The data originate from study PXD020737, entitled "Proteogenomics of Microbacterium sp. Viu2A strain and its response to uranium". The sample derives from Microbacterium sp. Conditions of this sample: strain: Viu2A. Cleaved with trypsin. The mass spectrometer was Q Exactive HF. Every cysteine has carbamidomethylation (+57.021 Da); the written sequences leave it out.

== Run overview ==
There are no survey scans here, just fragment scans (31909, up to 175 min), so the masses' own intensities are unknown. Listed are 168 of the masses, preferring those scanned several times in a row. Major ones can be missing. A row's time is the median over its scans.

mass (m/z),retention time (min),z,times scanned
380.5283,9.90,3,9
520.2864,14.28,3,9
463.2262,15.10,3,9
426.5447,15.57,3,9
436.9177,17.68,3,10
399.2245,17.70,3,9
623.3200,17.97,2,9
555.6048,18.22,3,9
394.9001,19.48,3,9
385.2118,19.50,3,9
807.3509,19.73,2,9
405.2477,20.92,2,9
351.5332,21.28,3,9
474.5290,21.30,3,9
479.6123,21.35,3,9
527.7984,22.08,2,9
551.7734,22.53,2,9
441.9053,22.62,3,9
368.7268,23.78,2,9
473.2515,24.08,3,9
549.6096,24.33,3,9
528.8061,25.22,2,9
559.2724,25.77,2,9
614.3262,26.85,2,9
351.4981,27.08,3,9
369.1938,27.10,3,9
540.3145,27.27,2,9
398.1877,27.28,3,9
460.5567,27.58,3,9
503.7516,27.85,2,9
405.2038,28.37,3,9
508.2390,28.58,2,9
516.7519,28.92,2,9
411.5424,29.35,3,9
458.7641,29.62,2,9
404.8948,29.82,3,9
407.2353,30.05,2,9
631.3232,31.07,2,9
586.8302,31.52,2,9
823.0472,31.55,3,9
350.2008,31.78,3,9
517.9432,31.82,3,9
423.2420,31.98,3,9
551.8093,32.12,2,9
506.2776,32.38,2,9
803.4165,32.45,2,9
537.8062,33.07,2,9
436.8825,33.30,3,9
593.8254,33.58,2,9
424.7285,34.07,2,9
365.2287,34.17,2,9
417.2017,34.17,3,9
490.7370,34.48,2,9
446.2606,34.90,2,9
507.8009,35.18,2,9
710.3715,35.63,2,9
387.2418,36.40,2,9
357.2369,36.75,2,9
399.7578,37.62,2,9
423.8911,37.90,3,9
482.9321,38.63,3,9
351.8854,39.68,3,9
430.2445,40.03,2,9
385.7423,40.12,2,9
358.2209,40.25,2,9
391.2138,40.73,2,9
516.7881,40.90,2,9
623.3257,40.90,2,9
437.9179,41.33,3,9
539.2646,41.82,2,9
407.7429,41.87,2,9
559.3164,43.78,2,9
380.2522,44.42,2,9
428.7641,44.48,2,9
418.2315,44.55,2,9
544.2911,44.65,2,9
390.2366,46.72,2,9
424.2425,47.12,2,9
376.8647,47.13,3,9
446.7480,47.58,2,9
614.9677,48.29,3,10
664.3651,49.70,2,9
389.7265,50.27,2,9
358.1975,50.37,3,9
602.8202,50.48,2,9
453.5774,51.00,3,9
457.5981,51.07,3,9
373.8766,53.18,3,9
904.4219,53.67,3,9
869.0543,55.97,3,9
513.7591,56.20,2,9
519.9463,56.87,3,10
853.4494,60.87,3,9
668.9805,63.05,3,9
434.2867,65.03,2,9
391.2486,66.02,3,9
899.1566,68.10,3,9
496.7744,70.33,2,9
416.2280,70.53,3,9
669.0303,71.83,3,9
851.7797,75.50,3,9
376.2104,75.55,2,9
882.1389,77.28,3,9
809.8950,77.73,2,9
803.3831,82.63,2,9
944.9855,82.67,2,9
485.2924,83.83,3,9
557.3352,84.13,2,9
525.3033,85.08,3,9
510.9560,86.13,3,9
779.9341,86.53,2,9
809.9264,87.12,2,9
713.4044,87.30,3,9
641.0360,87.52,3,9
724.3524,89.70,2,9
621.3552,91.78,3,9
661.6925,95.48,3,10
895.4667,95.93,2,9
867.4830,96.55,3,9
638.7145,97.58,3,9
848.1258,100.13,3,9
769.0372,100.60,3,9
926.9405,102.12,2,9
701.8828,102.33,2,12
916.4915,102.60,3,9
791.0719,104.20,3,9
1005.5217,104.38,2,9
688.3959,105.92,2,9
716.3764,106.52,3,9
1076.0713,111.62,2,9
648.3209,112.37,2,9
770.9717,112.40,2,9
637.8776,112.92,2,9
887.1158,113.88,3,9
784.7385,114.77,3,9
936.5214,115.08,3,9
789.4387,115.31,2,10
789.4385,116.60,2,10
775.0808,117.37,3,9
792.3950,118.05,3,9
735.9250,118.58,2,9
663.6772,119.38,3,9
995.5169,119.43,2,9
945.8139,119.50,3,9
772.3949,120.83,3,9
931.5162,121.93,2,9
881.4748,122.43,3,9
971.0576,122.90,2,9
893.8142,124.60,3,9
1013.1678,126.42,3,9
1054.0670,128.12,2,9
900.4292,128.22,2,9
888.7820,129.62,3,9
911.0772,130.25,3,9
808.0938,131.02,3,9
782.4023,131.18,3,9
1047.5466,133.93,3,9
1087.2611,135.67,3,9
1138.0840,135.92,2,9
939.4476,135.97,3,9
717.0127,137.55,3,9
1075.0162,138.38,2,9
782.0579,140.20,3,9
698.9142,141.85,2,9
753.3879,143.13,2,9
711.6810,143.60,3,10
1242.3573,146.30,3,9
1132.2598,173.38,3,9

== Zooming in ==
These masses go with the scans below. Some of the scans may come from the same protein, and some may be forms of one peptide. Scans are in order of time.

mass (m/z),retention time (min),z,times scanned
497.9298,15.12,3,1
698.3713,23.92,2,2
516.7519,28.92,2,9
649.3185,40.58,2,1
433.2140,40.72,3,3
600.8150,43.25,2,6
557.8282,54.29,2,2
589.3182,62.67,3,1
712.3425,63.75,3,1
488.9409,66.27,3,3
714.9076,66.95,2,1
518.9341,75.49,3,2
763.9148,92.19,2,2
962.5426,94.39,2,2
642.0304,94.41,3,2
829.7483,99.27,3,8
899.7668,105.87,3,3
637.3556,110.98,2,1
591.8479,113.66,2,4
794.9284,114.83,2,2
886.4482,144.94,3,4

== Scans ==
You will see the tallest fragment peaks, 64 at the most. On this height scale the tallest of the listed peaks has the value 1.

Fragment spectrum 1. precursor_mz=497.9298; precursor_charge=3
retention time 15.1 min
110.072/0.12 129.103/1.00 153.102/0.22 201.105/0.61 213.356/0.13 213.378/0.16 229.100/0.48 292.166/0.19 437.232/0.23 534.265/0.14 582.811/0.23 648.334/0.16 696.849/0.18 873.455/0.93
Best candidate: VPMYKPNKGQSSR, probability 0.90
Protein: Type I glutamate--ammonia ligase (glnA, A0ACD4BAU1, Microbacterium maritypicum)
Peak assignments:
m/z 534.265: y5
m/z 873.455: y8
m/z 437.232: y8²⁺
m/z 582.811: y10²⁺
m/z 648.334: y11²⁺

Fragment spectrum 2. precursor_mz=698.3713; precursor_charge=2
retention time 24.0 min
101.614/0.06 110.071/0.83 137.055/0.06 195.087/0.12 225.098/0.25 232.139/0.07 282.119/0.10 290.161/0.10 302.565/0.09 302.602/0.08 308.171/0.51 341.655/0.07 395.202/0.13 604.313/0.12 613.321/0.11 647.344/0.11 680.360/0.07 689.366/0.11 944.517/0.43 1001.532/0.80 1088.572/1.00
Best candidate: LGHSGPTVSQTVGR, probability 0.90
Protein: DtxR family transcriptional regulator (F6W70_04060, A0A4Y4B1N6, Microbacterium maritypicum)
Peak assignments:
m/z 232.139: y2
m/z 647.344: y6
m/z 944.517: y9
m/z 1001.532: y10
m/z 1088.572: y11
m/z 613.321: y12²⁺
m/z 308.171: b3
m/z 395.202: b4
m/z 604.313: y12-H2O²⁺
m/z 290.161: b3-H2O
m/z 689.366: precursor-H2O²⁺
m/z 195.087: int(GH)
m/z 225.098: int(HS)
m/z 282.119: int(GHS)
m/z 110.071: imm(H)

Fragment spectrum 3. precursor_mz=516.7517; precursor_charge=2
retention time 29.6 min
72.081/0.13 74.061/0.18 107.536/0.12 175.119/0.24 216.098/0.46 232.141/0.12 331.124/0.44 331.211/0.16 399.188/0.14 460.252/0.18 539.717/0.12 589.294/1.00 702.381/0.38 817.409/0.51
Best candidate: TNDIEEVGR, probability 0.99
Protein: Alanine--tRNA ligase (alaS, A0A4Y4BA70, Microbacterium maritypicum)
Peak assignments:
m/z 175.119: y1
m/z 232.141: y2
m/z 331.211: y3
m/z 460.252: y4
m/z 589.294: y5
m/z 702.381: y6
m/z 817.409: y7
m/z 216.098: b2
m/z 331.124: b3
m/z 74.061: a1
m/z 72.081: imm(V)

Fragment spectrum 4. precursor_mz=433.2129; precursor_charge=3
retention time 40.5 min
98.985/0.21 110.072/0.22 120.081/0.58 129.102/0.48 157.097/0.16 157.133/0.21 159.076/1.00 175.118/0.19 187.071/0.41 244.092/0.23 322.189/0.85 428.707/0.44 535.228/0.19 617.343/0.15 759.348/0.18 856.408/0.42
Best candidate: DAGVVPGAHGDFR, probability 0.99
Protein: DtxR family transcriptional regulator (F6W70_04060, A0A4Y4B1N6, Microbacterium maritypicum)
Peak assignments:
m/z 175.118: y1
m/z 322.189: y2
m/z 759.348: y7
m/z 856.408: y8
m/z 428.707: y8²⁺
m/z 187.071: b2
m/z 244.092: b3
m/z 159.076: a2
m/z 129.102: int(GV-CO)
m/z 157.097: int(GV)
m/z 535.228: int(PGAHGD)
m/z 110.072: imm(H)
m/z 120.081: imm(F)

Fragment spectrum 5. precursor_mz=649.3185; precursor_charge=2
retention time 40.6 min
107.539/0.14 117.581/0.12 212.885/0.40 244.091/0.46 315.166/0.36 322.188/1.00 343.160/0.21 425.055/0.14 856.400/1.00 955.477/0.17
Same neutral mass as scan 4, at another charge and at about the same time. Recurring here: scan 4's b3, y2 and y8.
Best candidate: DAGVVPGAHGDFR, probability 0.90
Protein: DtxR family transcriptional regulator (F6W70_04060, A0A4Y4B1N6, Microbacterium maritypicum)
Peak assignments:
m/z 322.188: y2
m/z 856.400: y8
m/z 955.477: y9
m/z 244.091: b3
m/z 343.160: b4
m/z 315.166: a4

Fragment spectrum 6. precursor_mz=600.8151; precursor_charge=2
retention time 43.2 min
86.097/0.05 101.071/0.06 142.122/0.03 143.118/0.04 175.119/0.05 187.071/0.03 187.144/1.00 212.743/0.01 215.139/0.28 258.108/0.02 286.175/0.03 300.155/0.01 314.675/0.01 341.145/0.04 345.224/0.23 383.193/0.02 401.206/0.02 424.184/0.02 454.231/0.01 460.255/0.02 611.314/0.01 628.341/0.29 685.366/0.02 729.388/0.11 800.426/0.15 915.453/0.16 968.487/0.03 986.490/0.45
Best candidate: TIADATPADGIR, probability 0.99
Protein: NAD-dependent succinate-semialdehyde dehydrogenase (NMQ05_14295, A0ACD4B3R4, Microbacterium maritypicum)
Peak assignments:
m/z 175.119: y1
m/z 345.224: y3
m/z 460.255: y4
m/z 628.341: y6
m/z 314.675: y6²⁺
m/z 729.388: y7
m/z 800.426: y8
m/z 915.453: y9
m/z 986.490: y10
m/z 215.139: b2
m/z 286.175: b3
m/z 401.206: b4
m/z 611.314: y6-NH3
m/z 968.487: y10-H2O
m/z 383.193: b4-H2O
m/z 454.231: b5-H2O
m/z 187.144: a2
m/z 187.071: int(AD)
m/z 258.108: int(ADA)
m/z 300.155: int(IAD)
m/z 341.145: int(PADG)
m/z 86.097: imm(L/I)

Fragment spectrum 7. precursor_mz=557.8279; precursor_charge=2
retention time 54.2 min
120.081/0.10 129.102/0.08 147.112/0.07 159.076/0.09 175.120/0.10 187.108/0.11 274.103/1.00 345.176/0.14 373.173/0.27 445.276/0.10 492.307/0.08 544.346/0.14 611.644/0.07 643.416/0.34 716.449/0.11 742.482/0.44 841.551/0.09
Best candidate: TGDVVVVANIK, probability 0.99
Protein: Dehydrogenase (F6W70_12240, A0AAD3X0S0, Microbacterium maritypicum)
Peak assignments:
m/z 147.112: y1
m/z 445.276: y4
m/z 544.346: y5
m/z 643.416: y6
m/z 742.482: y7
m/z 841.551: y8
m/z 159.076: b2
m/z 274.103: b3
m/z 373.173: b4
m/z 129.102: y1-H2O
m/z 345.176: a4

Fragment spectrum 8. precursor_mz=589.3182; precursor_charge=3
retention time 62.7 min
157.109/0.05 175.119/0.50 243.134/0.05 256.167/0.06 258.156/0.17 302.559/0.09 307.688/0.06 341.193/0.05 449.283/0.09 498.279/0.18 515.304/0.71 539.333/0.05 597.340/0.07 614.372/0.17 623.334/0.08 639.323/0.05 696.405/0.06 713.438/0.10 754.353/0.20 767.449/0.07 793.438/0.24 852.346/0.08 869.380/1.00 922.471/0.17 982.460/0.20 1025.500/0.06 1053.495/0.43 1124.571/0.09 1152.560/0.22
Best candidate: RAYTFDDIAVVPSRR, probability 0.99
Protein: GuaB3 family IMP dehydrogenase-related protein (NMQ05_05310, A0ACD4BCW0, Microbacterium maritypicum)
Peak assignments:
m/z 175.119: y1
m/z 515.304: y4
m/z 258.156: y4²⁺
m/z 614.372: y5
m/z 307.688: y5²⁺
m/z 713.438: y6
m/z 449.283: y8²⁺
m/z 639.323: b5
m/z 754.353: b6
m/z 869.380: b7
m/z 982.460: b8
m/z 1053.495: b9
m/z 1152.560: b10
m/z 157.109: y1-H2O
m/z 498.279: y4-NH3
m/z 597.340: y5-NH3
m/z 696.405: y6-NH3
m/z 767.449: y7-NH3
m/z 852.346: b7-NH3
m/z 1025.500: a9
m/z 1124.571: a10
m/z 341.193: int(PSR)

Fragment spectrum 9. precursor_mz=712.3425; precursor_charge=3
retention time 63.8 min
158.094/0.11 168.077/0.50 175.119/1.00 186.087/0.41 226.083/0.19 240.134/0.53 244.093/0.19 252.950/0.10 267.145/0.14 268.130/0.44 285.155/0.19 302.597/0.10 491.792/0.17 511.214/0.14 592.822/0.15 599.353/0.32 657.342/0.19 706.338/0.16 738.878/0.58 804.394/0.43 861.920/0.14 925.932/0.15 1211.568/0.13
Best candidate: QGVENMYESDQVRPVLDR, probability 0.99
Protein: Alanine--tRNA ligase (alaS, A0A4Y4BA70, Microbacterium maritypicum)
Peak assignments:
m/z 175.119: y1
m/z 599.353: y5
m/z 491.792: y8²⁺
m/z 592.822: y10²⁺
m/z 657.342: y11²⁺
m/z 738.878: y12²⁺
m/z 804.394: y13²⁺
m/z 925.932: y15²⁺
m/z 186.087: b2
m/z 285.155: b3
m/z 168.077: b2-H2O
m/z 267.145: b3-H2O
m/z 268.130: b3-NH3
m/z 511.214: b5-NH3
m/z 158.094: a2
m/z 706.338: precursor-H2O³⁺
m/z 226.083: int(EN-H2O)
m/z 244.093: int(EN)

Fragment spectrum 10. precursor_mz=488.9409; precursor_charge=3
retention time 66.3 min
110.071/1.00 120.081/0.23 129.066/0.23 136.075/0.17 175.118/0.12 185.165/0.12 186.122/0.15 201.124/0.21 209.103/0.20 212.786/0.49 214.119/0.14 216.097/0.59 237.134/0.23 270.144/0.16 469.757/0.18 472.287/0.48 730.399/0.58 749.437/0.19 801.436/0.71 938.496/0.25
Best candidate: TNVLVHAGAIWQR, probability 0.90
Protein: 3-isopropylmalate dehydrogenase (leuB, A0AAD4A025, Microbacterium maritypicum)
Peak assignments:
m/z 175.118: y1
m/z 730.399: y6
m/z 801.436: y7
m/z 938.496: y8
m/z 469.757: y8²⁺
m/z 216.097: b2
m/z 129.066: int(AG)
m/z 186.122: int(NV-CO)
m/z 209.103: int(HA)
m/z 214.119: int(NV)
m/z 237.134: int(VH)
m/z 110.071: imm(H)

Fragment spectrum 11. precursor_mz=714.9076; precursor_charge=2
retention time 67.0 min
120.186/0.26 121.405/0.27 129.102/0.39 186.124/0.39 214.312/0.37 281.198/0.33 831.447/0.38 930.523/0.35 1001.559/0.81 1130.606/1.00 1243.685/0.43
Best candidate: GKLEAVSDEILVR, probability 0.90
Protein: Rhamnan synthesis F family protein (NMQ05_11490, A0ACD4B2P7, Microbacterium maritypicum)
Peak assignments:
m/z 831.447: y7
m/z 930.523: y8
m/z 1001.559: y9
m/z 1130.606: y10
m/z 1243.685: y11
m/z 186.124: b2
m/z 281.198: b3-H2O

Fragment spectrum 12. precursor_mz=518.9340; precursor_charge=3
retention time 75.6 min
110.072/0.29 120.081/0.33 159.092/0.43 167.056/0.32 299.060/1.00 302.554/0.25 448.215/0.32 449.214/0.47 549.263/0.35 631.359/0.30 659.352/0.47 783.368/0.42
Best candidate: HPDVPLISFTGESR, probability 0.90
Protein: 5-carboxymethyl-2-hydroxymuconate semialdehyde dehydrogenase (hpaE, A0AAJ6ASF2, Microbacterium maritypicum)
Peak assignments:
m/z 448.215: y4
m/z 549.263: y5
m/z 783.368: y7
m/z 449.214: b4
m/z 659.352: b6
m/z 631.359: a6
m/z 110.072: imm(H)
m/z 120.081: imm(F)

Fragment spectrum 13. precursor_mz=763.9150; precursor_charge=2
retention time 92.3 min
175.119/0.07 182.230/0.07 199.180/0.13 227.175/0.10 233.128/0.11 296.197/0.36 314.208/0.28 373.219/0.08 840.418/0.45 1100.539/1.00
Best candidate: LLSLPYPGGPEIDR, probability 0.90
Protein: tRNA N6-adenosine threonylcarbamoyltransferase (tsaD, A0A4Y4B9K2, Microbacterium maritypicum)
Peak assignments:
m/z 175.119: y1
m/z 840.418: y8
m/z 1100.539: y10
m/z 227.175: b2
m/z 314.208: b3
m/z 296.197: b3-H2O
m/z 199.180: a2

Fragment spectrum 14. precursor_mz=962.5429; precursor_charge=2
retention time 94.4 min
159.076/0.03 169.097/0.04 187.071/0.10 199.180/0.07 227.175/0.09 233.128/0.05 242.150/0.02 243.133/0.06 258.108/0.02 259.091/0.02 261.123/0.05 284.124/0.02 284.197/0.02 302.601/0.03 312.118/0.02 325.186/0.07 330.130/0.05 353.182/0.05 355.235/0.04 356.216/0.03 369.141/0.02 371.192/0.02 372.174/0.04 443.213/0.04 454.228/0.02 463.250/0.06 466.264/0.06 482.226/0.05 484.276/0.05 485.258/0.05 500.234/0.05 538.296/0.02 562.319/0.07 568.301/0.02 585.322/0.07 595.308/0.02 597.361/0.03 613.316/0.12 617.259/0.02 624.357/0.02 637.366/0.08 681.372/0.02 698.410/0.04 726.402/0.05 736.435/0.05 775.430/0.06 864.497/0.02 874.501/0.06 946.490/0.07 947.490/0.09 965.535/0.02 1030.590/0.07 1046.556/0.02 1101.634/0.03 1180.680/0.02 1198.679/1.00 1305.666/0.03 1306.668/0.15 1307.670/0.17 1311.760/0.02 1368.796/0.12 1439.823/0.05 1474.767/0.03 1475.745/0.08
Best candidate: LLEEAGLPAGVVNVVQTSK, probability 0.99
Protein: NAD-dependent succinate-semialdehyde dehydrogenase (NMQ05_14295, A0ACD4B3R4, Microbacterium maritypicum)
Peak assignments:
m/z 463.250: y4
m/z 562.319: y5
m/z 775.430: y7
m/z 874.501: y8
m/z 1030.590: y10
m/z 1101.634: y11
m/z 1198.679: y12
m/z 1311.760: y13
m/z 1368.796: y14
m/z 1439.823: y15
m/z 227.175: b2
m/z 356.216: b3
m/z 485.258: b4
m/z 613.316: b6
m/z 726.402: b7
m/z 1180.680: y12-H2O
m/z 595.308: b6-H2O
m/z 199.180: a2
m/z 585.322: a6
m/z 698.410: a7
m/z 169.097: int(PA)
m/z 242.150: int(AGL)
m/z 243.133: int(LE)
m/z 258.108: int(EAG)
m/z 259.091: int(EE)
m/z 312.118: int(EEA-H2O)
m/z 325.186: int(PAGV)
m/z 330.130: int(EEA)
m/z 371.192: int(EAGL)
m/z 372.174: int(LEE)
m/z 443.213: int(LEEA)
m/z 538.296: int(PAGVVN)

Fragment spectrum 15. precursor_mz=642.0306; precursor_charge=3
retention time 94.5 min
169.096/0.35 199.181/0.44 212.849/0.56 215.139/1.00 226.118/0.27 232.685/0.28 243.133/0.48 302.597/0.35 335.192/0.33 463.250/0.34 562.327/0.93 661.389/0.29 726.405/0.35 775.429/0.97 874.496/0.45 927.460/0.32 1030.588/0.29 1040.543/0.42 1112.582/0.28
The same neutral mass as scan 14, at another charge and at about the same time. Shared peaks include scan 14's b7, y4, y5, y7, y8 and y10.
Best candidate: LLEEAGLPAGVVNVVQTSK, probability 0.90
Protein: NAD-dependent succinate-semialdehyde dehydrogenase (NMQ05_14295, A0ACD4B3R4, Microbacterium maritypicum)
Peak assignments:
m/z 335.192: y3
m/z 463.250: y4
m/z 562.327: y5
m/z 661.389: y6
m/z 775.429: y7
m/z 874.496: y8
m/z 1030.588: y10
m/z 726.405: b7
m/z 199.181: a2
m/z 169.096: int(PA)
m/z 215.139: int(LE-CO)
m/z 226.118: int(PAG)
m/z 243.133: int(LE)

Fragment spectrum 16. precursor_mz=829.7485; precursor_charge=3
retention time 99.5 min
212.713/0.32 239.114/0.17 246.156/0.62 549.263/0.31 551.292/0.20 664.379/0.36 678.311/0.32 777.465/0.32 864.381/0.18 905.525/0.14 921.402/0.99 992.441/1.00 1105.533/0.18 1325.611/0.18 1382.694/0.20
Best candidate: THIAQILQQEGYIAGWETSDAR, probability 0.99
Protein: Small ribosomal subunit protein uS8 (rpsH, A0A4Y4B6G3, Microbacterium maritypicum)
Peak assignments:
m/z 246.156: y2
m/z 549.263: y5
m/z 678.311: y6
m/z 864.381: y7
m/z 921.402: y8
m/z 992.441: y9
m/z 1105.533: y10
m/z 1325.611: y12
m/z 239.114: b2
m/z 551.292: b5
m/z 664.379: b6
m/z 777.465: b7
m/z 905.525: b8
m/z 1382.694: b12

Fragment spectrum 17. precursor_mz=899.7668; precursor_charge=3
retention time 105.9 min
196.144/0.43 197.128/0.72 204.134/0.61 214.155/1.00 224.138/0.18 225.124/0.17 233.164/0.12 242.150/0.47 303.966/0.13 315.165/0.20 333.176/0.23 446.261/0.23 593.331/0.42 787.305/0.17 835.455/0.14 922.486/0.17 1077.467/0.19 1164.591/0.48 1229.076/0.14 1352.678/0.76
Best candidate: QLGFSDDQFGHISTGGGASLEFLEGK, probability 0.90
Protein: Phosphoglycerate kinase (pgk, A0AAD3X5J6, Microbacterium maritypicum)
Peak assignments:
m/z 204.134: y2
m/z 333.176: y3
m/z 446.261: y4
m/z 593.331: y5
m/z 835.455: y7
m/z 922.486: y8
m/z 1164.591: y12
m/z 1352.678: y14
m/z 242.150: b2
m/z 315.165: y3-H2O
m/z 224.138: b2-H2O
m/z 225.124: b2-NH3
m/z 1077.467: b10-H2O
m/z 214.155: a2

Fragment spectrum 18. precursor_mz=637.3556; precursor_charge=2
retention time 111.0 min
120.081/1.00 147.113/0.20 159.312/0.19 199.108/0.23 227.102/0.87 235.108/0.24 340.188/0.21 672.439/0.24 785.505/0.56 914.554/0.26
Best candidate: FDPELVLDVVK, probability 0.90
Protein: AMP-binding protein (F6W70_07820, A0AAD3X6T0, Microbacterium maritypicum)
Peak assignments:
m/z 147.113: y1
m/z 672.439: y6
m/z 785.505: y7
m/z 914.554: y8
m/z 235.108: a2
m/z 199.108: int(PE-CO)
m/z 227.102: int(PE)
m/z 340.188: int(PEL)
m/z 120.081: imm(F)

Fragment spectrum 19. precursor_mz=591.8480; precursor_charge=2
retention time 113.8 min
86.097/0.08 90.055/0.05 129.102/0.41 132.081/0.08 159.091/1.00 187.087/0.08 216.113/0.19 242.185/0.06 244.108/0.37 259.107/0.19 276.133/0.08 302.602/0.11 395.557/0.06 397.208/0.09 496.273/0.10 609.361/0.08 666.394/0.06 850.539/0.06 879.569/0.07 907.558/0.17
Best candidate: KLPGLEVLGWA, probability 0.90
Protein: Phosphoglycerate kinase (pgk, A0AAD3X5J6, Microbacterium maritypicum)
Peak assignments:
m/z 90.055: y1
m/z 276.133: y2
m/z 242.185: b2
m/z 850.539: b8
m/z 907.558: b9
m/z 879.569: a9
m/z 216.113: int(GW-CO)
m/z 244.108: int(GW)
m/z 397.208: int(PGLE)
m/z 496.273: int(PGLEV)
m/z 609.361: int(PGLEVL)
m/z 86.097: imm(L/I)
m/z 159.091: imm(W)

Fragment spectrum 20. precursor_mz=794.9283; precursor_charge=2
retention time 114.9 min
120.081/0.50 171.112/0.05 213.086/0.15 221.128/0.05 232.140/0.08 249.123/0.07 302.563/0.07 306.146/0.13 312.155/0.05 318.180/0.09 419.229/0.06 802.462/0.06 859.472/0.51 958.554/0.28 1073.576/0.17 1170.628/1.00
Best candidate: IGFTPDVGGTWLLGR, probability 0.95
Protein: 3-hydroxyisobutyryl-CoA hydrolase (MLI01_23410, A0A4Y4B730, Microbacterium maritypicum)
Peak assignments:
m/z 232.140: y2
m/z 802.462: y7
m/z 859.472: y8
m/z 958.554: y9
m/z 1073.576: y10
m/z 1170.628: y11
m/z 171.112: b2
m/z 318.180: b3
m/z 419.229: b4
m/z 213.086: int(PD)
m/z 221.128: int(FT-CO)
m/z 249.123: int(FT)
m/z 306.146: int(GFT)
m/z 312.155: int(PDV)
m/z 120.081: imm(F)

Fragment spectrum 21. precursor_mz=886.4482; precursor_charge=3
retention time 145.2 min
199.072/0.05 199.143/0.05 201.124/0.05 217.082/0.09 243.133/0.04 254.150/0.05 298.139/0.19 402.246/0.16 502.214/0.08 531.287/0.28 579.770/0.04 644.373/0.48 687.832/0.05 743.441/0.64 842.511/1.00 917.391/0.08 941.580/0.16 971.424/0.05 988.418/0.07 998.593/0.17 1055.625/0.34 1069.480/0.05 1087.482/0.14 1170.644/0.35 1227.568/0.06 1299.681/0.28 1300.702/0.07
Best candidate: DTVGESAQEAVASLEDGGVVVIENLR, probability 0.99
Protein: Phosphoglycerate kinase (pgk, A0AAD3X5J6, Microbacterium maritypicum)
Peak assignments:
m/z 402.246: y3
m/z 531.287: y4
m/z 644.373: y5
m/z 743.441: y6
m/z 842.511: y7
m/z 941.580: y8
m/z 998.593: y9
m/z 1055.625: y10
m/z 1170.644: y11
m/z 1299.681: y12
m/z 217.082: b2
m/z 502.214: b5
m/z 917.391: b9
m/z 988.418: b10
m/z 1087.482: b11
m/z 199.072: b2-H2O
m/z 298.139: b3-H2O
m/z 1069.480: b11-H2O
m/z 1227.568: b13-H2O
m/z 199.143: int(VV)
m/z 201.124: int(TV)
m/z 243.133: int(LE)

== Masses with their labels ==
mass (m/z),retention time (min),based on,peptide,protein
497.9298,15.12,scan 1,VPMYKPNKGQSSR,glnA
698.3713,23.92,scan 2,LGHSGPTVSQTVGR,DtxR family transcriptional regulator (A0A4Y4B1N6)
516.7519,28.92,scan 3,TNDIEEVGR,alaS
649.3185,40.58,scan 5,DAGVVPGAHGDFR,DtxR family transcriptional regulator (A0A4Y4B1N6)
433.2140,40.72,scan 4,DAGVVPGAHGDFR,DtxR family transcriptional regulator (A0A4Y4B1N6)
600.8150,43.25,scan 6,TIADATPADGIR,NAD-dependent succinate-semialdehyde dehydrogenase (A0ACD4B3R4)
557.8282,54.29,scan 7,TGDVVVVANIK,Dehydrogenase (A0AAD3X0S0)
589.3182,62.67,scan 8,RAYTFDDIAVVPSRR,GuaB3 family IMP dehydrogenase-related protein (A0ACD4BCW0)
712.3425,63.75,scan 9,QGVENMYESDQVRPVLDR,alaS
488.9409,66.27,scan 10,TNVLVHAGAIWQR,leuB
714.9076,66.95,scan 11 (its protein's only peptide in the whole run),GKLEAVSDEILVR,Rhamnan synthesis F family protein (A0ACD4B2P7) (rests on one peptide)
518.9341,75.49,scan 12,HPDVPLISFTGESR,hpaE
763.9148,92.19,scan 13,LLSLPYPGGPEIDR,tsaD
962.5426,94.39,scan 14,LLEEAGLPAGVVNVVQTSK,NAD-dependent succinate-semialdehyde dehydrogenase (A0ACD4B3R4)
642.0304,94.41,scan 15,LLEEAGLPAGVVNVVQTSK,NAD-dependent succinate-semialdehyde dehydrogenase (A0ACD4B3R4)
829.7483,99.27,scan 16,THIAQILQQEGYIAGWETSDAR,rpsH
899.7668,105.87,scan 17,QLGFSDDQFGHISTGGGASLEFLEGK,pgk
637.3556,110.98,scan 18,FDPELVLDVVK,AMP-binding protein (A0AAD3X6T0)
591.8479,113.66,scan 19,KLPGLEVLGWA,pgk
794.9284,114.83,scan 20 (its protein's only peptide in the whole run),IGFTPDVGGTWLLGR,3-hydroxyisobutyryl-CoA hydrolase (A0A4Y4B730) (rests on one peptide)
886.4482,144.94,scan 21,DTVGESAQEAVASLEDGGVVVIENLR,pgk

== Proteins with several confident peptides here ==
- Scans 2, 4 and 5: 2 peptides of DtxR family transcriptional regulator (F6W70_04060, A0A4Y4B1N6, Microbacterium maritypicum). These scans cover residues 34-47 and 187-199 of its 233 residues.
- Scans 3 and 9: 2 peptides of Alanine--tRNA ligase (alaS, A0A4Y4BA70, Microbacterium maritypicum). These scans cover residues 68-76 and 242-259 of its 886 residues.
- Scans 6, 14 and 15: 2 peptides of NAD-dependent succinate-semialdehyde dehydrogenase (NMQ05_14295, A0ACD4B3R4, Microbacterium maritypicum). These scans cover residues 45-56 and 199-217 of its 488 residues.
- Scans 17, 19 and 21: 3 peptides of Phosphoglycerate kinase (pgk, A0AAD3X5J6, Microbacterium maritypicum). These scans cover residues 94-119 and 368-404 of its 404 residues.